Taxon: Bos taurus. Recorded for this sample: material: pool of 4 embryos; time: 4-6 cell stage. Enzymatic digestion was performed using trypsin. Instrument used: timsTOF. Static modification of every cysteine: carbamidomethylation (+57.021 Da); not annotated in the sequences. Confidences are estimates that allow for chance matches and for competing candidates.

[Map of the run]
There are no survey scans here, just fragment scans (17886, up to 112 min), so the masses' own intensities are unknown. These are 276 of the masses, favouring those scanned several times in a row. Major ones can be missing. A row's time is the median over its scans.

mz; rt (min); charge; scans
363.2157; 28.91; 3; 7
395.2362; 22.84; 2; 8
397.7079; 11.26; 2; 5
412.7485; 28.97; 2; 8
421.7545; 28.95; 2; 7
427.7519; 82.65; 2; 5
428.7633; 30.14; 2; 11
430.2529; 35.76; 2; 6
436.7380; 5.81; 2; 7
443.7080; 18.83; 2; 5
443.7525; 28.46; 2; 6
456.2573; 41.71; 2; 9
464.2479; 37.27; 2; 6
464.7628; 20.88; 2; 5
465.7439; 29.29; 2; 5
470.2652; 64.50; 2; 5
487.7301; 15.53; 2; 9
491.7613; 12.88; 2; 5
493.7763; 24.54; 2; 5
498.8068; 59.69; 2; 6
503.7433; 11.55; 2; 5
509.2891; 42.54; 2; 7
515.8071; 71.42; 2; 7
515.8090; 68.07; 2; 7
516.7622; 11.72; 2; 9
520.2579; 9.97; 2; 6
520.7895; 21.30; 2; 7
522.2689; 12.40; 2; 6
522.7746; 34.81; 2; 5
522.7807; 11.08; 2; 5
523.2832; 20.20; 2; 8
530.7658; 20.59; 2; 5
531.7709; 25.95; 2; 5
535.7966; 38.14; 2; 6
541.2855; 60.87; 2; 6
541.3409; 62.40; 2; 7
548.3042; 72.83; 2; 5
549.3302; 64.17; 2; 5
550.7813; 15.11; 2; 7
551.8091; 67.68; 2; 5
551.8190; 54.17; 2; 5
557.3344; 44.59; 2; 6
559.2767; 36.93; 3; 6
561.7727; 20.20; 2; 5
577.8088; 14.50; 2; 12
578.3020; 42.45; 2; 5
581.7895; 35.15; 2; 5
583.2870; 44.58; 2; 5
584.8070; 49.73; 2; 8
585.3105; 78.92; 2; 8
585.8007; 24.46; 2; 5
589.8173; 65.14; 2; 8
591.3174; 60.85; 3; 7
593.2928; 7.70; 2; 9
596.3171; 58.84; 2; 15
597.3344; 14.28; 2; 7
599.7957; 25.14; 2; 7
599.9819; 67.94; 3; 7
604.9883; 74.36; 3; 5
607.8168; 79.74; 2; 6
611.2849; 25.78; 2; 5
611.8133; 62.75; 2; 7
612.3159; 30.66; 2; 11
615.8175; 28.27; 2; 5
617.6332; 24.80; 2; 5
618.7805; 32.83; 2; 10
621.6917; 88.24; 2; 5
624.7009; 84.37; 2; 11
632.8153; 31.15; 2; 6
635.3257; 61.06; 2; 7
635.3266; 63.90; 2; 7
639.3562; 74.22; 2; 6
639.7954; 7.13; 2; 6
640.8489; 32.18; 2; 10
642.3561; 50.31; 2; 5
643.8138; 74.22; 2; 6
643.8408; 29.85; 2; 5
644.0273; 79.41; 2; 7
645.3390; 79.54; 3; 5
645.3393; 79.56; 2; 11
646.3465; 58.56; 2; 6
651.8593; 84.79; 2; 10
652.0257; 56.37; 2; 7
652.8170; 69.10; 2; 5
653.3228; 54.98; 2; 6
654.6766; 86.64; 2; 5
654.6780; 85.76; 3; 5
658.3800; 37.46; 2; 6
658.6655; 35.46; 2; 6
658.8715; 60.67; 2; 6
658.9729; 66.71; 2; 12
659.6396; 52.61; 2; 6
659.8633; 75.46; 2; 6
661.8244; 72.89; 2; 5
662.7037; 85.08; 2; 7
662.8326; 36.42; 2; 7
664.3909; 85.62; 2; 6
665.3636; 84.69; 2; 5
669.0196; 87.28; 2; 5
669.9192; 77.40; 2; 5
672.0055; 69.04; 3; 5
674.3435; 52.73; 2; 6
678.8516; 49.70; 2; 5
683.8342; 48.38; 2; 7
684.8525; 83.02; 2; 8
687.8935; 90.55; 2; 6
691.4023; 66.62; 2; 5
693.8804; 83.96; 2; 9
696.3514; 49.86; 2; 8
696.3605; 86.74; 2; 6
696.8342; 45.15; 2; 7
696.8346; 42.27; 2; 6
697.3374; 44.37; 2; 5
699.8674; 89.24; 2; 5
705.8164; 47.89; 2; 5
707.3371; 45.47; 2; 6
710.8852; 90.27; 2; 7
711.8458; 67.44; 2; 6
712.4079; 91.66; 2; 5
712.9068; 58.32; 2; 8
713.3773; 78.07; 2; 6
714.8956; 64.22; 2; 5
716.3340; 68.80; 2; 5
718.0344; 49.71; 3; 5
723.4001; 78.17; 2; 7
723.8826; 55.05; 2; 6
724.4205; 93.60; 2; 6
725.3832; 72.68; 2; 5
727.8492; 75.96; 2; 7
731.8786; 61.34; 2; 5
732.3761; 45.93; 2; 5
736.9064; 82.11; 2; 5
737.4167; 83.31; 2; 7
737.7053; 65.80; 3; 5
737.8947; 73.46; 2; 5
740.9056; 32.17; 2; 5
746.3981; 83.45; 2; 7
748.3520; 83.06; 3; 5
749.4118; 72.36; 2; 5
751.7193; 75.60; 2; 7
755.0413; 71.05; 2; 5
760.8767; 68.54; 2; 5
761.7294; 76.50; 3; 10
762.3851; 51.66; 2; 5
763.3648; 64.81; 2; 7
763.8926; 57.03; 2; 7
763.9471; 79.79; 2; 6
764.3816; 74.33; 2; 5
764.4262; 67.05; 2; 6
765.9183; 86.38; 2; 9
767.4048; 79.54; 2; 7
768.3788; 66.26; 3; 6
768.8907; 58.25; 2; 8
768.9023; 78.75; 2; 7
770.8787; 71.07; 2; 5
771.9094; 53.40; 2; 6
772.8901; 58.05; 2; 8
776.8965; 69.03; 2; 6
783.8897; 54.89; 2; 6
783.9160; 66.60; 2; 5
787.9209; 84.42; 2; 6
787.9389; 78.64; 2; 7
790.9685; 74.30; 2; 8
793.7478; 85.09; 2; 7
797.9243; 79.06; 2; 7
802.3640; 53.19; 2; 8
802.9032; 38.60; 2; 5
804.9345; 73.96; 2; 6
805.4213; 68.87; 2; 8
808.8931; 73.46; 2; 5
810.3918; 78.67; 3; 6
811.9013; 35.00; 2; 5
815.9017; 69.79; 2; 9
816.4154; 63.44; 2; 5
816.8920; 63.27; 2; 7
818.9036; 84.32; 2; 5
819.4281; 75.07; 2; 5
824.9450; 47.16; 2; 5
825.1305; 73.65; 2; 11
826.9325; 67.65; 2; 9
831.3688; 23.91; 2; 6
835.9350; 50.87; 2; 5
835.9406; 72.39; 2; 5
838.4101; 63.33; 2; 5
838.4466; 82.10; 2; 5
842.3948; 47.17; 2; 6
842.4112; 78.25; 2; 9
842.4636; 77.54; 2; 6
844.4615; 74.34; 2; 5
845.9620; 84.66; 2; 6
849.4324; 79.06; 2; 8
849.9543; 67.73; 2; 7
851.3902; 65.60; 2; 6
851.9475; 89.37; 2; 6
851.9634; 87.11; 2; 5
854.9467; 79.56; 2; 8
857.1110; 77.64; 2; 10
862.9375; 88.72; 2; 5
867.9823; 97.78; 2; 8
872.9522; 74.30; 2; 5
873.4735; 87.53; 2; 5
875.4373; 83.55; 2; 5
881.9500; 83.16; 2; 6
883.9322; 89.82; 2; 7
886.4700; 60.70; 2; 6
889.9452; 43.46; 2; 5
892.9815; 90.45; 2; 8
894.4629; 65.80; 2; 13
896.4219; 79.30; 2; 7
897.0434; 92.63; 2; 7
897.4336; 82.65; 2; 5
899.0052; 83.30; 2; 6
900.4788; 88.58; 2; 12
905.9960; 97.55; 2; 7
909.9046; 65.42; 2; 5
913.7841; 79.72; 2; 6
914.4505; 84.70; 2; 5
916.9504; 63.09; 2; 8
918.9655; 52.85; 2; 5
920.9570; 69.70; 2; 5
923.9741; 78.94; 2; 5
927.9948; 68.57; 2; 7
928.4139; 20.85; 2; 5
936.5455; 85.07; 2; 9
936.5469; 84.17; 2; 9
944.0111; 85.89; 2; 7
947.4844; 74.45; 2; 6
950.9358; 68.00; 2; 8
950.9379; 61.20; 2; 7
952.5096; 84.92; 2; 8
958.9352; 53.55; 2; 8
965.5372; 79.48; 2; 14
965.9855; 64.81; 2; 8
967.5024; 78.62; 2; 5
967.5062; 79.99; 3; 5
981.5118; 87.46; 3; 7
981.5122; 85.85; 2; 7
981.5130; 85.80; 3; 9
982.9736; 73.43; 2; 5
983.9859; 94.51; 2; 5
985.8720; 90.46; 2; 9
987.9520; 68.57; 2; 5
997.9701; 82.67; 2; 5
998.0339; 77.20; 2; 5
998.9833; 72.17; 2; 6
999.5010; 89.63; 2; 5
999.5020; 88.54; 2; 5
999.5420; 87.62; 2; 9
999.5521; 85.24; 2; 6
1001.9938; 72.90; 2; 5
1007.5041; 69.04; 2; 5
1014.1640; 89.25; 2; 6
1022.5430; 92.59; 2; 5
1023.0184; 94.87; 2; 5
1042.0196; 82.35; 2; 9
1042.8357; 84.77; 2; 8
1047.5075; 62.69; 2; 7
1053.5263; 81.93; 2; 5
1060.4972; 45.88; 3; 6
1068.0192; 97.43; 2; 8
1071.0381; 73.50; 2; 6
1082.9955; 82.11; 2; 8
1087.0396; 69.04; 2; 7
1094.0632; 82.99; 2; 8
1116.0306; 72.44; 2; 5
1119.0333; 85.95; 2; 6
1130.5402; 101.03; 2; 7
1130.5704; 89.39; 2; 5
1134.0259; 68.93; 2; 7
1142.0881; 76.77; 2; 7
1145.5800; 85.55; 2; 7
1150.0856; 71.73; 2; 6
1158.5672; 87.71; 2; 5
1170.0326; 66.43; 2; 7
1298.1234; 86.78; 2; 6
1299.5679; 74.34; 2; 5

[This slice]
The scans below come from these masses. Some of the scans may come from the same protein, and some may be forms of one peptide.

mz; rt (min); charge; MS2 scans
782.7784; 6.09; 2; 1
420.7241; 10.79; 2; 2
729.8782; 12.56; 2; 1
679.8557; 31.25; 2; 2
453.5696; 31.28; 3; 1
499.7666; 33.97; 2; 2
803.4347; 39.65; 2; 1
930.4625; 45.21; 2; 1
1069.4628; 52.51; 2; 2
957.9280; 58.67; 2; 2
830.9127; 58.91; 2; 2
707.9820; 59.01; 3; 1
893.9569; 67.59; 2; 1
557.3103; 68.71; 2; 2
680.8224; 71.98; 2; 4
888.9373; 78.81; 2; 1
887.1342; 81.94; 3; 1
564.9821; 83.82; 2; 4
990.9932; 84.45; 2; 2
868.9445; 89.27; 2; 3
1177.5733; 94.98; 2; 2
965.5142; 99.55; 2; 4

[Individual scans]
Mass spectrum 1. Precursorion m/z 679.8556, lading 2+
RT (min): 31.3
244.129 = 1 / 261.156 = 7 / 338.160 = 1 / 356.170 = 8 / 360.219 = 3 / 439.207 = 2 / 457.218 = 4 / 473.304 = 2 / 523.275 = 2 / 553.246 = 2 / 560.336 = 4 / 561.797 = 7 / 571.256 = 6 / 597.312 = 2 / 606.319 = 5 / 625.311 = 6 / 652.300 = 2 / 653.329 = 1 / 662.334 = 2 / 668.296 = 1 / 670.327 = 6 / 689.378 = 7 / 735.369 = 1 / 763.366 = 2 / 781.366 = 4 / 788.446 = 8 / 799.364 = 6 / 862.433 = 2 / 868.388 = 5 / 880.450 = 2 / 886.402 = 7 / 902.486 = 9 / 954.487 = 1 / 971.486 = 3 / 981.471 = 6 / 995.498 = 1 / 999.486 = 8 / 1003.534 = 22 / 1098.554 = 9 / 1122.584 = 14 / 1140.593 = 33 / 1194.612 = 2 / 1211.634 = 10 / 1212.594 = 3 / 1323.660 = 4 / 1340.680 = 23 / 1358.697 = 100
Candidate sequences:
* FAHTNVESLVNK (very high)
Peak labels: 261.156: y2; 360.219: y3; 473.304: y4; 560.336: y5; 689.378: y6; 788.446: y7; 902.486: y8; 1003.534: y9; 1140.593: y10; 1211.634: y11; 606.319: y11++; 356.170: b3; 457.218: b4; 571.256: b5; 670.327: b6; 799.364: b7; 886.402: b8; 999.486: b9; 1098.554: b10; 1212.594: b11; 244.129: y2-NH3; 1122.584: y10-H2O; 561.797: y10-H2O++; 1194.612: y11-NH3; 597.312: y11-H2O++; 338.160: b3-H2O; 439.207: b4-H2O; 553.246: b5-H2O; 781.366: b7-H2O; 868.388: b8-H2O; 981.471: b9-H2O; 971.486: a9; 1358.697: prec

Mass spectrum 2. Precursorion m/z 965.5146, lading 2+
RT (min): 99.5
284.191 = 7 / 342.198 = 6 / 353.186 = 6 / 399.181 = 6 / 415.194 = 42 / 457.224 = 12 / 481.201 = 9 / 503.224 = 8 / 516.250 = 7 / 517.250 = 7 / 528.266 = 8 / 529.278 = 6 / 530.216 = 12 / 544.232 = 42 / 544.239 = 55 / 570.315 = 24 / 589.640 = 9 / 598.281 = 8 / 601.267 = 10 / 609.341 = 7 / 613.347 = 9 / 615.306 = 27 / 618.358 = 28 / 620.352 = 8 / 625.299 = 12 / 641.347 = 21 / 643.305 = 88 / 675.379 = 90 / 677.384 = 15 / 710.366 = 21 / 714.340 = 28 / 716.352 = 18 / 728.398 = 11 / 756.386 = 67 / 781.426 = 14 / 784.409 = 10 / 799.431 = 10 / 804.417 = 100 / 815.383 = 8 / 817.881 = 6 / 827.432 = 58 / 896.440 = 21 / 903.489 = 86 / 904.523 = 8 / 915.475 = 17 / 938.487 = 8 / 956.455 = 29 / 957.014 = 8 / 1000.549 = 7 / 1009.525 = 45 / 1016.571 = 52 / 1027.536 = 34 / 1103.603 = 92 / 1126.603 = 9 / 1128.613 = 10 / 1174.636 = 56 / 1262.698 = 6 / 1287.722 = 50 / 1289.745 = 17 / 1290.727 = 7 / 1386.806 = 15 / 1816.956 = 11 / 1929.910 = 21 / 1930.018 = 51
Candidate sequences:
* LWDEVLASLVEGPNFLK (very high)
Peak labels: 618.358: y5; 675.379: y6; 804.417: y7; 903.489: y8; 1016.571: y9; 1103.603: y10; 1174.636: y11; 1287.722: y12; 1386.806: y13; 1816.956: y16; 415.194: b3; 544.239: b4; 643.305: b5; 756.386: b6; 827.432: b7; 1027.536: b9; 1126.603: b10; 625.299: b5-H2O; 896.440: b8-H2O; 1009.525: b9-H2O; 615.306: a5; 728.398: a6; 799.431: a7; 957.014: prec-NH3++; 1930.018: prec; 342.198: int EVL; 457.224: int DEVL

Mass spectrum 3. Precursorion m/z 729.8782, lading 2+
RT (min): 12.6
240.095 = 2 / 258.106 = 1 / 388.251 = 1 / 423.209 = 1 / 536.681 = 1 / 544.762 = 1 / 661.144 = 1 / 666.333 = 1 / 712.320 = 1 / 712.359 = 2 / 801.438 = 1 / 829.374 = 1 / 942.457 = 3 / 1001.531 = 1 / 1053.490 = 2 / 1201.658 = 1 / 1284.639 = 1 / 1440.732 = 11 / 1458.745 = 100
Candidate sequences:
* EQLSAERQEQIK (high)
Peak labels: 388.251: y3; 1001.531: y8; 1201.658: y10; 258.106: b2; 942.457: b8; 240.095: b2-H2O; 1053.490: b9-H2O; 1458.745: prec

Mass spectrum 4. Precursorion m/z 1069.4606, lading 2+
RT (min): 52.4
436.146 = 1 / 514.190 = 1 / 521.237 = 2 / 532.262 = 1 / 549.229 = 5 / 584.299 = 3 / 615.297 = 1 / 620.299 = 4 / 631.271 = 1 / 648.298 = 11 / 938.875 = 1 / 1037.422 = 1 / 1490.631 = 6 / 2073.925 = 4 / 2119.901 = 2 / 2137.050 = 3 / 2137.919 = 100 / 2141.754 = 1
Candidate sequences:
* SSNM(ox)LVPYDYSSVM(ox)HYGR (low)
Peak labels: 532.262: y4; 1490.631: y12; 436.146: b4; 549.229: b5; 648.298: b6; 615.297: y5-CH4SO; 584.299: b6-CH4SO; 631.271: b6-NH3; 521.237: a5; 620.299: a6; 2137.919: prec

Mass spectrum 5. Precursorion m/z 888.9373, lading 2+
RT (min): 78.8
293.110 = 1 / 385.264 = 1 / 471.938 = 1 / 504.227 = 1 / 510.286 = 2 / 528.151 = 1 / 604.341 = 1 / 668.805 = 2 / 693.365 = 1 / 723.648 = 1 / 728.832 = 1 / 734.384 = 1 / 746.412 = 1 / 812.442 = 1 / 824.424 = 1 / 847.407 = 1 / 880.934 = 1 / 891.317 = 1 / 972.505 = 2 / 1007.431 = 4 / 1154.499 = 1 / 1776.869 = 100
Candidate sequences:
* YEGGRELSDFISYLK (high)
Peak labels: 510.286: y4; 972.505: y8; 293.110: b2; 1007.431: b9; 504.227: b9++; 1154.499: b10; 668.805: b12-H2O++; 1776.869: prec

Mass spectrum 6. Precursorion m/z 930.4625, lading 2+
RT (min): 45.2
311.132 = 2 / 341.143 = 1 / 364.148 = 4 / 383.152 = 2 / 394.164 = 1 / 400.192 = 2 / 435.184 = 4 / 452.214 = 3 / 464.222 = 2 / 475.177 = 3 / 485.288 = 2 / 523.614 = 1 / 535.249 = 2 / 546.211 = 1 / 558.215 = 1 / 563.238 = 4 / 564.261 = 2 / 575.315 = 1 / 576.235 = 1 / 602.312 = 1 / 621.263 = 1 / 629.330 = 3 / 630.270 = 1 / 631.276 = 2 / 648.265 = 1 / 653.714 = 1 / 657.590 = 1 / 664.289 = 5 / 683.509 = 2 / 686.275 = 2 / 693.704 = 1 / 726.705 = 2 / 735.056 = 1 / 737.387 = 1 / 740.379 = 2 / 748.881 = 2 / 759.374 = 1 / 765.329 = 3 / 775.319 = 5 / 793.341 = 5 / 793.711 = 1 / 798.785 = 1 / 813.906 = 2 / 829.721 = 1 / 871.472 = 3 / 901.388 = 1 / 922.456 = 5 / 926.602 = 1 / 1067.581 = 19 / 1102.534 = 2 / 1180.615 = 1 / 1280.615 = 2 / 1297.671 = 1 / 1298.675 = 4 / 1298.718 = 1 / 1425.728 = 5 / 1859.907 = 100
Candidate sequences:
* AYEAQTEPVLEYYRK (very high)
Peak labels: 629.330: y4; 1067.581: y8; 1297.671: y10; 1425.728: y11; 748.881: y12++; 364.148: b3; 435.184: b4; 563.238: b5; 664.289: b6; 1102.534: b10; 546.211: b5-NH3; 775.319: b7-H2O; 535.249: a5; 1859.907: prec; 602.312: int PVLEY

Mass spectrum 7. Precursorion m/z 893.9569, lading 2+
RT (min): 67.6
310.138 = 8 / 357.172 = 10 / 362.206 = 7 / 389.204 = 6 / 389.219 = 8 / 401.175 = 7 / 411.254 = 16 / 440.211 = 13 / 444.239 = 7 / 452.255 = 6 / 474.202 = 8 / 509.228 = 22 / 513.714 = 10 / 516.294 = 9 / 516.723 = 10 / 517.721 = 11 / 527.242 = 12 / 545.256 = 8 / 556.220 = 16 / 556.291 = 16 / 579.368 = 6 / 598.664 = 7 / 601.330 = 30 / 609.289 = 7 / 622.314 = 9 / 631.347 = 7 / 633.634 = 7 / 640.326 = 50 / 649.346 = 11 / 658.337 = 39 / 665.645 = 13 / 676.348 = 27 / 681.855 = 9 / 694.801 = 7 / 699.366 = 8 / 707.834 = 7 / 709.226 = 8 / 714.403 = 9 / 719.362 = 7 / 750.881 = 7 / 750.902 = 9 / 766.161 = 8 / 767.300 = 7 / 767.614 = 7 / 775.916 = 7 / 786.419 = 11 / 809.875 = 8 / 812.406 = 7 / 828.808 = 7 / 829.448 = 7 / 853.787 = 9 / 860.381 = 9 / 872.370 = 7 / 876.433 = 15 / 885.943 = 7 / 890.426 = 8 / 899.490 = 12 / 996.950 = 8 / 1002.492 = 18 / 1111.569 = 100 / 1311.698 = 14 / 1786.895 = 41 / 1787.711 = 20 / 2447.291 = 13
Candidate sequences:
* SSISTSLPDANLPDTIR (high)
Peak labels: 601.330: y5; 714.403: y6; 899.490: y8; 1111.569: y10; 556.291: y10++; 1311.698: y12; 676.348: b7; 357.172: b4-H2O; 545.256: b6-H2O; 658.337: b7-H2O; 389.204: int SIST; 440.211: int NLPD

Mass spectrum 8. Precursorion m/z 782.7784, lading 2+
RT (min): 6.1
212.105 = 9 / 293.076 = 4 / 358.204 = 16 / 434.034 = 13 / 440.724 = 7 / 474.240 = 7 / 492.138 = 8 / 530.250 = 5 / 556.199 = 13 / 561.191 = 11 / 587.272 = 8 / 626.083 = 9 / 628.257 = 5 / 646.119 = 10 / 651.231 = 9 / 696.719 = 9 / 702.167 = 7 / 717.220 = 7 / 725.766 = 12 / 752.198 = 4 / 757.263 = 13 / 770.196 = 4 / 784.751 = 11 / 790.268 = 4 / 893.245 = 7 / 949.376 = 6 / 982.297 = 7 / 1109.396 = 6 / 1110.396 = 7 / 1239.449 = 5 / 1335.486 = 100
Candidate sequences:
* NDPECDSCGGDPNK (very high)
Peak labels: 358.204: y3; 530.250: y5; 587.272: y6; 949.376: y9; 1109.396: y10; 1335.486: y12; 725.766: y13++; 492.138: int ECDS; 1110.396: y10 13C

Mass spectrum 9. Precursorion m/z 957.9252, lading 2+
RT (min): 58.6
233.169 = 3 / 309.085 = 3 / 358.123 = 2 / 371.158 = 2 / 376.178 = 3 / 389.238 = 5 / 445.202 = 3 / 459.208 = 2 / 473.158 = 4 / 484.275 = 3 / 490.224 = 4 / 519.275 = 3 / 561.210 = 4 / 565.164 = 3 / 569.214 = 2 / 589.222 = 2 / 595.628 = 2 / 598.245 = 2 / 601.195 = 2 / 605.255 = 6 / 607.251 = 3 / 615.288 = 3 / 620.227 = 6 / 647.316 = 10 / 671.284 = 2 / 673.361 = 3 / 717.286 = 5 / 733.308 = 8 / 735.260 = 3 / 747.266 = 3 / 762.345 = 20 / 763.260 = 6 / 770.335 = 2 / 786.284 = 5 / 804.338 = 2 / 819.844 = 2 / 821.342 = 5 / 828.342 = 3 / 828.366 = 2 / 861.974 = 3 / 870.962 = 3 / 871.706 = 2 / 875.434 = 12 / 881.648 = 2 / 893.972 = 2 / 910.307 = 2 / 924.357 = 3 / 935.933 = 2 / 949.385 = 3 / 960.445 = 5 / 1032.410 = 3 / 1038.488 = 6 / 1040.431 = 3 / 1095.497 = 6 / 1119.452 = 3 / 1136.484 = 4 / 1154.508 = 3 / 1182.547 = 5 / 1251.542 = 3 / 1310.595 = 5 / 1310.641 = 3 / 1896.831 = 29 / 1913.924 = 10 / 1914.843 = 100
Candidate sequences:
* FIDNDQSGYLDEEELK (very high)
Peak labels: 389.238: y3; 647.316: y5; 762.345: y6; 875.434: y7; 1038.488: y8; 1095.497: y9; 1182.547: y10; 1310.595: y11; 770.335: y13++; 376.178: b3; 490.224: b4; 605.255: b5; 733.308: b6; 1040.431: b9; 1136.484: b10-NH3; 1914.843: prec; 473.158: int DNDQ

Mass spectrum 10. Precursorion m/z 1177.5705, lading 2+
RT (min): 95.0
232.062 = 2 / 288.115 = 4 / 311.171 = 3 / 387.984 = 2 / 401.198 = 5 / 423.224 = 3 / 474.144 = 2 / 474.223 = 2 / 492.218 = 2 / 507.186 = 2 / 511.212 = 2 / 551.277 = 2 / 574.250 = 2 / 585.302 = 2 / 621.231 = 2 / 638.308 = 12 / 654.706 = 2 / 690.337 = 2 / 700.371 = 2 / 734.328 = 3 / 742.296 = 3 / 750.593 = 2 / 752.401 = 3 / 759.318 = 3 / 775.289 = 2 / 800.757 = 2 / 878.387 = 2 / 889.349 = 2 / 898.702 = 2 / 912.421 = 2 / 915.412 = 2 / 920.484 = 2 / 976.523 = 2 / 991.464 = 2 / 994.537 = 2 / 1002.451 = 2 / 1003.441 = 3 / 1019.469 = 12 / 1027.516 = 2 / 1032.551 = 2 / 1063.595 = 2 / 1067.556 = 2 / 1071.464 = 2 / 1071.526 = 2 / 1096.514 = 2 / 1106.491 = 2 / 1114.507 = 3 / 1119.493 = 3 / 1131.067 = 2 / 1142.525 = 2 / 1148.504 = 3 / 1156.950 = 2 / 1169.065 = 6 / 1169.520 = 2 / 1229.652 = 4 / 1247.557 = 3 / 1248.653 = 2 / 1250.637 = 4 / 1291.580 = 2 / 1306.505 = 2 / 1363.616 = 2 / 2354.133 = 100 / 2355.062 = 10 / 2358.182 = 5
Candidate sequences:
* LTADDENFLSANAGAILSQFEK (high)
Peak labels: 423.224: y3; 551.277: y4; 638.308: y5; 1063.595: y10; 1248.653: y12; 401.198: b4; 759.318: b7; 1019.469: b9; 1106.491: b10; 1291.580: b12; 742.296: b7-NH3; 889.349: b8-NH3; 1002.451: b9-NH3; 1169.065: prec-NH3++; 2354.133: prec; 474.144: int DDEN

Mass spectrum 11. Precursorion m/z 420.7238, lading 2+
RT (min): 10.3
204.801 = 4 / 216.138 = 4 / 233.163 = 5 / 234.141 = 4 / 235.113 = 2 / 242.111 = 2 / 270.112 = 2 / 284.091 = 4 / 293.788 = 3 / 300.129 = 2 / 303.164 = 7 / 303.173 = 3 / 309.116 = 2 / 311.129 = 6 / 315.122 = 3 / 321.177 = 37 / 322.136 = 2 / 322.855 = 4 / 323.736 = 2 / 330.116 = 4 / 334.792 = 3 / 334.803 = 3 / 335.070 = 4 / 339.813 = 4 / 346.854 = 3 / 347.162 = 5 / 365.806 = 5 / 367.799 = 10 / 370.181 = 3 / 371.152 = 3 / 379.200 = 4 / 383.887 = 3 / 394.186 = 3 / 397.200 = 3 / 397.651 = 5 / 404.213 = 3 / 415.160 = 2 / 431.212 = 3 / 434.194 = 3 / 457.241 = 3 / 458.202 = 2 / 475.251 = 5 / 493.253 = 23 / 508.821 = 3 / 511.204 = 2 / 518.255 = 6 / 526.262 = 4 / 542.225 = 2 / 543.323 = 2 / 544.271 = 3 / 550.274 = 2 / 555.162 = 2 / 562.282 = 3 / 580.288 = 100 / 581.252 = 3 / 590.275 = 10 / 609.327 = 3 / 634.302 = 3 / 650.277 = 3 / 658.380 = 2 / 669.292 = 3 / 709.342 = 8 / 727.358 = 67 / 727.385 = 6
Candidate sequences:
* LFSATSSK (very high)
Peak labels: 234.141: y2; 321.177: y3; 493.253: y5; 580.288: y6; 727.358: y7; 216.138: y2-H2O; 303.164: y3-H2O; 404.213: y4-H2O; 475.251: y5-H2O; 562.282: y6-H2O; 709.342: y7-H2O; 233.163: a2

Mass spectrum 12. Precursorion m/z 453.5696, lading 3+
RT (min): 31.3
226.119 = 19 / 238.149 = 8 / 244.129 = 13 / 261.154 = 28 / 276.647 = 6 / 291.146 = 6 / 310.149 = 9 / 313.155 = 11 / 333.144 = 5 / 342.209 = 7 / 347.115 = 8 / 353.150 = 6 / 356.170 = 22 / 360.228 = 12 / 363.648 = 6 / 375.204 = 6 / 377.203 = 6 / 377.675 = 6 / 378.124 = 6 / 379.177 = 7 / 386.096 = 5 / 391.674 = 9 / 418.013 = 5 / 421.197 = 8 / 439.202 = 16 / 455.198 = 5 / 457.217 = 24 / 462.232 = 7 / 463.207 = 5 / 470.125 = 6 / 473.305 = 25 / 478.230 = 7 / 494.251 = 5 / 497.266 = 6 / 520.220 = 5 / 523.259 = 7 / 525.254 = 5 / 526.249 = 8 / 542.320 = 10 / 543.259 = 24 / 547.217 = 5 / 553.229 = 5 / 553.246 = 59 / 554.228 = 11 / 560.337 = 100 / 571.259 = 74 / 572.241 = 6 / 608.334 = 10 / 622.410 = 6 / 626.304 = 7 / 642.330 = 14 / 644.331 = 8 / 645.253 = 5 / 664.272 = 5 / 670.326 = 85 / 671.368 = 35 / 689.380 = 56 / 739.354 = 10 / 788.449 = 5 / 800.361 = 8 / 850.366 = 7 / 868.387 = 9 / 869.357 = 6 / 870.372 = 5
Same neutral mass as scan 1, at another charge and at about the same time. Recurring here: scan 1's b4, b5, b6, y2, y4, y5, y6 and y7.
Candidate sequences:
* FAHTNVESLVNK (very high)
Peak labels: 261.154: y2; 473.305: y4; 560.337: y5; 689.380: y6; 788.449: y7; 356.170: b3; 457.217: b4; 571.259: b5; 670.326: b6; 244.129: y2-NH3; 671.368: y6-H2O; 439.202: b4-H2O; 553.246: b5-H2O; 554.228: b5-NH3; 391.674: b7-NH3++; 868.387: b8-H2O; 642.330: a6; 310.149: int AHT

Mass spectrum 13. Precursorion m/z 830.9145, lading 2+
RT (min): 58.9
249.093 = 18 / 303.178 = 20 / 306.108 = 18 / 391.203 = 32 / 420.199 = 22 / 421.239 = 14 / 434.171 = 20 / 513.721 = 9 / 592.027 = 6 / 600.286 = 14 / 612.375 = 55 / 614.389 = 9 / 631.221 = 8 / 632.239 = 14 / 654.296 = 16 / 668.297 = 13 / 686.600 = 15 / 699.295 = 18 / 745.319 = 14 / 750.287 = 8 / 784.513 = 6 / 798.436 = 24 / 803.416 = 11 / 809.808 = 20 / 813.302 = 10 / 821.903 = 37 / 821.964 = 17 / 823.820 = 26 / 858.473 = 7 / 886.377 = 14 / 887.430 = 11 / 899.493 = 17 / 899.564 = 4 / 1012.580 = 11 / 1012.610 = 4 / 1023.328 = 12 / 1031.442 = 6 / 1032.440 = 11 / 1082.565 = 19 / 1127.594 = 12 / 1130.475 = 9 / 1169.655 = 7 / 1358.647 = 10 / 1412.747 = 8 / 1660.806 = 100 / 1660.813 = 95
Candidate sequences:
* TM(ox)GIDDLTGEPLVQR (very high)
Peak labels: 303.178: y2; 612.375: y5; 798.436: y7; 899.493: y8; 1012.580: y9; 1127.594: y10; 1412.747: y13; 249.093: b2; 306.108: b3; 1358.647: b13; 1031.442: b10-H2O; 821.903: prec-H2O++; 1660.813: prec

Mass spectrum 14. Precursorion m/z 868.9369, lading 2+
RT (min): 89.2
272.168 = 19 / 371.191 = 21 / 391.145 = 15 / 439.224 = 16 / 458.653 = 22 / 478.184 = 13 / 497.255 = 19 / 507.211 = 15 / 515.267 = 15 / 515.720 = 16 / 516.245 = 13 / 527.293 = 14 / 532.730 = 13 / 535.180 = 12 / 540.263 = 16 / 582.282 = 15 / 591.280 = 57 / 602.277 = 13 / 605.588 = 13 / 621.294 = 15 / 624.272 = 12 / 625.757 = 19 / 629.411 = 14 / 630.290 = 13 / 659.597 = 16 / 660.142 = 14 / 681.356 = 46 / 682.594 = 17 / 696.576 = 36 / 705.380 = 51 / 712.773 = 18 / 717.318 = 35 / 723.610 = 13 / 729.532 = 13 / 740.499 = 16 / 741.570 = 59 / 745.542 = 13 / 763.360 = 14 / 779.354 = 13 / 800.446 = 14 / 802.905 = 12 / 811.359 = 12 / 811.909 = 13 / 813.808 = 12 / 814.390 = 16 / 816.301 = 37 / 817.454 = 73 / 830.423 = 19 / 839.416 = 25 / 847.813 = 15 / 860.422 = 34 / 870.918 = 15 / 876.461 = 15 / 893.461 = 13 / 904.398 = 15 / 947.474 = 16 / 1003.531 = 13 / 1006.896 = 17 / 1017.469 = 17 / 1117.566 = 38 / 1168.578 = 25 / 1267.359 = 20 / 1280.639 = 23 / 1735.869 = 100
Candidate sequences:
* NLTQYNWLLDGFPR (very high)
Peak labels: 272.168: y2; 591.280: y5; 817.454: y7; 1003.531: y8; 1117.566: y9; 1280.639: y10; 811.909: y13++; 802.905: y13-H2O++; 439.224: b4-H2O; 602.277: b5-H2O; 717.318: b6-NH3; 860.422: prec-NH3++; 507.211: int TQYN; 527.293: int NWLL

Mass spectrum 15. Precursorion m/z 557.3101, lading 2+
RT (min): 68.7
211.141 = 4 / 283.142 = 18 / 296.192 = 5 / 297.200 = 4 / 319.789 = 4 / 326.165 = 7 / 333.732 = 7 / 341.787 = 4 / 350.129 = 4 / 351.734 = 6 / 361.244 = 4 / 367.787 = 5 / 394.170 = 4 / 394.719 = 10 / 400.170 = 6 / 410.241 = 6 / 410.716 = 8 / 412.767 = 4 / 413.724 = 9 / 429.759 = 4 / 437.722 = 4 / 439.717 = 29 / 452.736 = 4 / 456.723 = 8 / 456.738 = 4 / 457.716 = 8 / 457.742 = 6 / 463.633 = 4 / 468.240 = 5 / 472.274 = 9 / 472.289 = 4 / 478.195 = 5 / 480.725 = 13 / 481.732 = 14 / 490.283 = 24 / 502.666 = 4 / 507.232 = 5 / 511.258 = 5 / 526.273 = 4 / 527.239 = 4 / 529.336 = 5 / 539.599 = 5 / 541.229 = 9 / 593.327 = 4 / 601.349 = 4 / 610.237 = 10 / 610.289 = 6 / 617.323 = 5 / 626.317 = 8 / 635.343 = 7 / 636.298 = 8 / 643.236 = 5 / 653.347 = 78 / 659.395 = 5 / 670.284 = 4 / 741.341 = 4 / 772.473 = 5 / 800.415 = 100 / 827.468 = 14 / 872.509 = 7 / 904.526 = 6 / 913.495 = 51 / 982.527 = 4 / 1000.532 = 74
Candidate sequences:
* LSLFYETLK (very high)
Peak labels: 361.244: y3; 490.283: y4; 653.347: y5; 800.415: y6; 913.495: y7; 1000.532: y8; 472.274: y4-H2O; 635.343: y5-H2O; 982.527: y8-H2O; 296.192: b3-H2O; 541.229: int FYET

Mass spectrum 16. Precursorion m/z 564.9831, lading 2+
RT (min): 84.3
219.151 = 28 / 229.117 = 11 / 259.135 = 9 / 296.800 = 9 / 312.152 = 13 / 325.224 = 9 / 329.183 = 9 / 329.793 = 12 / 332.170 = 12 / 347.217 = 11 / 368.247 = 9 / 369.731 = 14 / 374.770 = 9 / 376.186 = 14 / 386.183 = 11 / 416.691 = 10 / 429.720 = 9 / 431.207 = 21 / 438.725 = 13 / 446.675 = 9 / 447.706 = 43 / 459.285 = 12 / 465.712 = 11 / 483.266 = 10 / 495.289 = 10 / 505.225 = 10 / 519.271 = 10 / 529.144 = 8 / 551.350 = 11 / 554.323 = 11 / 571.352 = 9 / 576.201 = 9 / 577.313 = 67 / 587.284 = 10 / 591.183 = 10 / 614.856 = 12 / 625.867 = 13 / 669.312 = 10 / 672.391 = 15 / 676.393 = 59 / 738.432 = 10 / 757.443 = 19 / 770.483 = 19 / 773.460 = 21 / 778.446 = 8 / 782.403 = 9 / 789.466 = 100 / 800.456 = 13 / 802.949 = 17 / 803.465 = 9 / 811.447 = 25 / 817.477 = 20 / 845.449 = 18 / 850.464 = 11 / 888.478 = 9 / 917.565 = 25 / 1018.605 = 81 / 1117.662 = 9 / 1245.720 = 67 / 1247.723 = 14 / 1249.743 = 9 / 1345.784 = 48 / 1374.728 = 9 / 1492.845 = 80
Candidate sequences: unknown

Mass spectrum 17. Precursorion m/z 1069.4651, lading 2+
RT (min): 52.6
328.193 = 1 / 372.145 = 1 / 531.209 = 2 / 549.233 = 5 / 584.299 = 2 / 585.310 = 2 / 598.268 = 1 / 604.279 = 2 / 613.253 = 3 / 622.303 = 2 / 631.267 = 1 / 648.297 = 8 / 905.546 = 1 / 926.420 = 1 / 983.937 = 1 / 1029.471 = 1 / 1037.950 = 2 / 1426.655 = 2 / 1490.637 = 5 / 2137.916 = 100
Candidate sequences:
* SSNM(ox)LVPYDYSSVM(ox)HYGR (low)
Peak labels: 1490.637: y12; 549.233: b5; 648.297: b6; 631.267: b6-NH3

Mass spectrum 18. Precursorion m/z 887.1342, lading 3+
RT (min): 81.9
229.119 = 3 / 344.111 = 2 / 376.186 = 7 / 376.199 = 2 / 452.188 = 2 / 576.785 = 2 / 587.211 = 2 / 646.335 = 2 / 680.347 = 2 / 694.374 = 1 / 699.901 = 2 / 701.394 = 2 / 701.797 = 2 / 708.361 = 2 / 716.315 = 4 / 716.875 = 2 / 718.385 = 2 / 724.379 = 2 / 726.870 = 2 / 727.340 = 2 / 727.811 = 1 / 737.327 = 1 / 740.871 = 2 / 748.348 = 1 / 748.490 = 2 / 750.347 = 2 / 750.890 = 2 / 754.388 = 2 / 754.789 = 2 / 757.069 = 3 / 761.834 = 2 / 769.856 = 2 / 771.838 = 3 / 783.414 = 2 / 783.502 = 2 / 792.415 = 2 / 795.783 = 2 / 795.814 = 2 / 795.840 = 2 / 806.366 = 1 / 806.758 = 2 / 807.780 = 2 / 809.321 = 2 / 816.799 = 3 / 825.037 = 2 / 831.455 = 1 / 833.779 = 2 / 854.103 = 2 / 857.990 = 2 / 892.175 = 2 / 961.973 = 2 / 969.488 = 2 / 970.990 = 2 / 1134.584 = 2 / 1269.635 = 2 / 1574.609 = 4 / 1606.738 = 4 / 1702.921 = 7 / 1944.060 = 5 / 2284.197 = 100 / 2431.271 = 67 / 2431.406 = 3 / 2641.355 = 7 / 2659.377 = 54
Candidate sequences:
* VEFPQDQLTTLTGRIQEAGTEVVK (low)
Peak labels: 694.374: y13++; 1702.921: y16; 1944.060: y18; 2284.197: y21; 2431.271: y22; 854.103: y23+++; 229.119: b2; 376.186: b3; 716.315: b6; 2659.377: prec

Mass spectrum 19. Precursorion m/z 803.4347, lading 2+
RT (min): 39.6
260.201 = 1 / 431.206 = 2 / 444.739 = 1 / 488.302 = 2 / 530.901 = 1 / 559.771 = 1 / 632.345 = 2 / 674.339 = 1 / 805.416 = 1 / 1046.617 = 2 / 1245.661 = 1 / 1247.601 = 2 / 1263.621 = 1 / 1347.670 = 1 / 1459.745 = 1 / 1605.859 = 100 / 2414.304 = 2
Candidate sequences:
* TIESETLRTSEVIK (high)
Peak labels: 260.201: y2; 488.302: y4; 1046.617: y9; 431.206: b4; 1247.601: b11; 1459.745: b13; 1245.661: y11-NH3; 1605.859: prec

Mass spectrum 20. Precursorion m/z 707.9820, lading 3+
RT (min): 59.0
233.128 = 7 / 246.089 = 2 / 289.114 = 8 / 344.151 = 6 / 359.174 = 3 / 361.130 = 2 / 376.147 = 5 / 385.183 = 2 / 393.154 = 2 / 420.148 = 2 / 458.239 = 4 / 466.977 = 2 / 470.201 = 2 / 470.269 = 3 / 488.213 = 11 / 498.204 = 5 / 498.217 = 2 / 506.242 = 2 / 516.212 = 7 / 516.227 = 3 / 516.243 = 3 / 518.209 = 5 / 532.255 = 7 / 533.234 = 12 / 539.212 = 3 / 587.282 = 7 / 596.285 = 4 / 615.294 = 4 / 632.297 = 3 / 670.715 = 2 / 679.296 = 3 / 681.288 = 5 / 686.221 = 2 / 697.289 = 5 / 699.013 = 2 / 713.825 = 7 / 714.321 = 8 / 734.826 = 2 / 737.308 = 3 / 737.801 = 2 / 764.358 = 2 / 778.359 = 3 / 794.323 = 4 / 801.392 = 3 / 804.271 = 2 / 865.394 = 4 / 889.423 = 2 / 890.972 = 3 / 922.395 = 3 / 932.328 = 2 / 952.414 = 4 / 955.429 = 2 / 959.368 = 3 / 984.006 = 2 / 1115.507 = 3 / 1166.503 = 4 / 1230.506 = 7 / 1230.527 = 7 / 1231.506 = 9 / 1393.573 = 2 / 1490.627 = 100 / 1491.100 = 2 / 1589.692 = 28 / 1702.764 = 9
Candidate sequences:
* SSNMLVPYDYSSVM(ox)HYGR (very high)
Peak labels: 532.255: y4; 679.296: y5; 778.359: y6; 865.394: y7; 952.414: y8; 1115.507: y9; 1230.527: y10; 1393.573: y11; 697.289: y11++; 1490.627: y12; 1589.692: y13; 1702.764: y14; 289.114: b3; 420.148: b4; 533.234: b5; 632.297: b6; 615.294: y5-CH4SO; 801.392: y7-CH4SO; 737.308: y12-NH3++; 516.212: b5-NH3; 246.089: int NM; 359.174: int NML; 376.147: int PYD; 458.239: int NMLV; 539.212: int PYDY

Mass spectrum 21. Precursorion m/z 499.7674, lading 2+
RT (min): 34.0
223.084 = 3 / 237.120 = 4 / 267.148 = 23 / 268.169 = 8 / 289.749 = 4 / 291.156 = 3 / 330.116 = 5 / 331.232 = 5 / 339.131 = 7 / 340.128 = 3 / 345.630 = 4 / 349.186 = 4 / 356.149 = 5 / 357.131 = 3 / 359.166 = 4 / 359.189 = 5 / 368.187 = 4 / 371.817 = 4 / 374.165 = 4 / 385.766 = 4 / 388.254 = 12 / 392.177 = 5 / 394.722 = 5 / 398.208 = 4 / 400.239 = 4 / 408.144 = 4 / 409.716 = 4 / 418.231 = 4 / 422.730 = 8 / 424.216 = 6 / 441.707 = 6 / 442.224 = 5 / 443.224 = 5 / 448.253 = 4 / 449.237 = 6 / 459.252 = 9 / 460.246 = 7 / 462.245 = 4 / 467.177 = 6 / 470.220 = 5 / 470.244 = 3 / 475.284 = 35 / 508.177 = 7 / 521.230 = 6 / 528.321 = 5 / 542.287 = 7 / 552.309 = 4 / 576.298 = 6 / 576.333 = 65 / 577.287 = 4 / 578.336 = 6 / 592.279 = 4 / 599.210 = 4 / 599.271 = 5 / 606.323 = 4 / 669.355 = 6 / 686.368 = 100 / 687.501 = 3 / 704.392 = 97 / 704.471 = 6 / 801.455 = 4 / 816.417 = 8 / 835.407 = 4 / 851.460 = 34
Candidate sequences:
* FFQTSGLAK (very high)
Peak labels: 331.232: y3; 388.254: y4; 475.284: y5; 576.333: y6; 704.392: y7; 851.460: y8; 267.148: a2; 359.189: int TSGL; 374.165: int QTSG

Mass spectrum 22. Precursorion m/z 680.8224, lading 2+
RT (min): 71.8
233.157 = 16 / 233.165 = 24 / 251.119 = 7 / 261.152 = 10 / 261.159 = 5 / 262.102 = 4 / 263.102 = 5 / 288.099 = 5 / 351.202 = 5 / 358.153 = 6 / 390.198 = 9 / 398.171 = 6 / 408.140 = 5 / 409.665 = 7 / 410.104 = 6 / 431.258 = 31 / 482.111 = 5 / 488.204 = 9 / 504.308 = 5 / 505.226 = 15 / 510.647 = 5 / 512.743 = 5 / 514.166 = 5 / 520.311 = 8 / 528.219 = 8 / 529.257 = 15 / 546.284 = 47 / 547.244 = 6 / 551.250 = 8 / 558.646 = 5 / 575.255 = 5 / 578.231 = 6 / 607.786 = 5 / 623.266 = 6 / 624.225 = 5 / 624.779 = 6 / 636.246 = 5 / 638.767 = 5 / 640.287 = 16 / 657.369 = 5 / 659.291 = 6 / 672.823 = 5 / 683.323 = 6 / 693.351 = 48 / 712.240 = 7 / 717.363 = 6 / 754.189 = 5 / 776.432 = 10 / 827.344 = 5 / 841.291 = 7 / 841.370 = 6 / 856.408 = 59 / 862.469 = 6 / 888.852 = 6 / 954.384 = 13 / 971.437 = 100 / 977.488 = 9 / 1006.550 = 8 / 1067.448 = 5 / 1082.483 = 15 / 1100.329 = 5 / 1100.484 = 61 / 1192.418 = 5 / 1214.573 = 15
Candidate sequences:
* FLEDYFDGNLK (very high)
Peak labels: 431.258: y4; 546.284: y5; 693.351: y6; 856.408: y7; 971.437: y8; 1100.484: y9; 261.159: b2; 390.198: b3; 505.226: b4; 529.257: y5-NH3; 1082.483: y9-H2O; 233.165: a2; 263.102: int FD

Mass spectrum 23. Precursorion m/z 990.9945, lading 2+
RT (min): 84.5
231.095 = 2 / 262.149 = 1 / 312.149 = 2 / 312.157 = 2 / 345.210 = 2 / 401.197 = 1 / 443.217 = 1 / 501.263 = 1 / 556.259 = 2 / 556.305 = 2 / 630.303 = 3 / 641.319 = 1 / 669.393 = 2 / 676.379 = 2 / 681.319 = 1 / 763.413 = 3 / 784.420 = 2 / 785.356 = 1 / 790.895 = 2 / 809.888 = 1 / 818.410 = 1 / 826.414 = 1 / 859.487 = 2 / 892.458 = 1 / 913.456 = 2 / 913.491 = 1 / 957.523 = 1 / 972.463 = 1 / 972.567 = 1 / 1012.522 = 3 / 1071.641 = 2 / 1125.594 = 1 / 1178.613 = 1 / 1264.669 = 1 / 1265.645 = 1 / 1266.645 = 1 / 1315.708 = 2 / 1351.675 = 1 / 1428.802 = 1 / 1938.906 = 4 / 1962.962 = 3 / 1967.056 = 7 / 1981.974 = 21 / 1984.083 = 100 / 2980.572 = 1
Candidate sequences:
* ESLAQTSSAITESLMGISR (high)
Peak labels: 262.149: y2; 676.379: y6; 763.413: y7; 892.458: y8; 1264.669: y12; 1351.675: y13; 790.895: y15++; 826.414: y16++; 401.197: b4; 630.303: b6; 312.157: b3-H2O

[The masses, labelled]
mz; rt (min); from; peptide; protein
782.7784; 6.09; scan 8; NDPECDSCGGDPNK; UHRF2
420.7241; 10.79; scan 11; LFSATSSK; ASTL
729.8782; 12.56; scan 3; EQLSAERQEQIK; SMC3
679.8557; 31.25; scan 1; FAHTNVESLVNK; PDIA3
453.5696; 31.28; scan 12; FAHTNVESLVNK; PDIA3
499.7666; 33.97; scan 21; FFQTSGLAK; OCM
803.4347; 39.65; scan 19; TIESETLRTSEVIK; TIMM44
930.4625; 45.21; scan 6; AYEAQTEPVLEYYRK; AK3
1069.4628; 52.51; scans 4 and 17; SSNM(ox)LVPYDYSSVM(ox)HYGR (uncertain); ASTL, if the peptide is right
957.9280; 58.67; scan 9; FIDNDQSGYLDEEELK; OCM
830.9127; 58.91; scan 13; TM(ox)GIDDLTGEPLVQR; AK3
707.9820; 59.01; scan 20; SSNMLVPYDYSSVM(ox)HYGR; ASTL
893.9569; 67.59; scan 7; SSISTSLPDANLPDTIR; PATJ
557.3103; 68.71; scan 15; LSLFYETLK; PATJ
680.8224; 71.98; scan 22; FLEDYFDGNLK; PDIA3
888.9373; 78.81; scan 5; YEGGRELSDFISYLK; PDIA3
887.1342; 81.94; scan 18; VEFPQDQLTTLTGRIQEAGTEVVK (uncertain); MDH2, if the peptide is right
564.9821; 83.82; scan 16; unknown; -
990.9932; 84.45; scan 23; ESLAQTSSAITESLMGISR; BNIP1
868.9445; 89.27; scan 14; NLTQYNWLLDGFPR; AK3
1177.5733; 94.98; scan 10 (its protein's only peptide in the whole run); LTADDENFLSANAGAILSQFEK; LZIC (rests on one peptide)
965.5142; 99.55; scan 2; LWDEVLASLVEGPNFLK; UHRF2

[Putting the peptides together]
- Scans 1, 5, 12 and 22: 3 peptides of Protein disulfide-isomerase A3 (PDIA3, P38657). These scans cover residues 184-195, 352-362 and 467-481 of its 505 residues.
- Scans 2 and 8: 2 peptides of E3 ubiquitin-protein ligase UHRF (UHRF2, F1MFX7). These scans cover residues 328-341 and 709-725 of its 802 residues.
- Scans 6, 13 and 14: 3 peptides of GTP:AMP phosphotransferase AK3, mitochondrial (AK3, P08760). These scans cover residues 81-94, 147-161 and 175-189 of its 227 residues.
- Scans 7 and 15: 2 peptides of InaD-like protein (PATJ, A0A3Q1MW68). These scans cover residues 35-43 and 226-242 of its 1913 residues.
- Scans 9 and 21: 2 peptides of Parvalbumin (OCM, A0AAA9S2U4). These scans cover residues 30-38 and 50-65 of its 187 residues.
- Scans 11 and 20: 2 peptides of Metalloendopeptidase (ASTL, A0AAA9SZV8). These scans cover residues 86-93 and 222-239 of its 326 residues. Scans 4 and 17 may belong here too.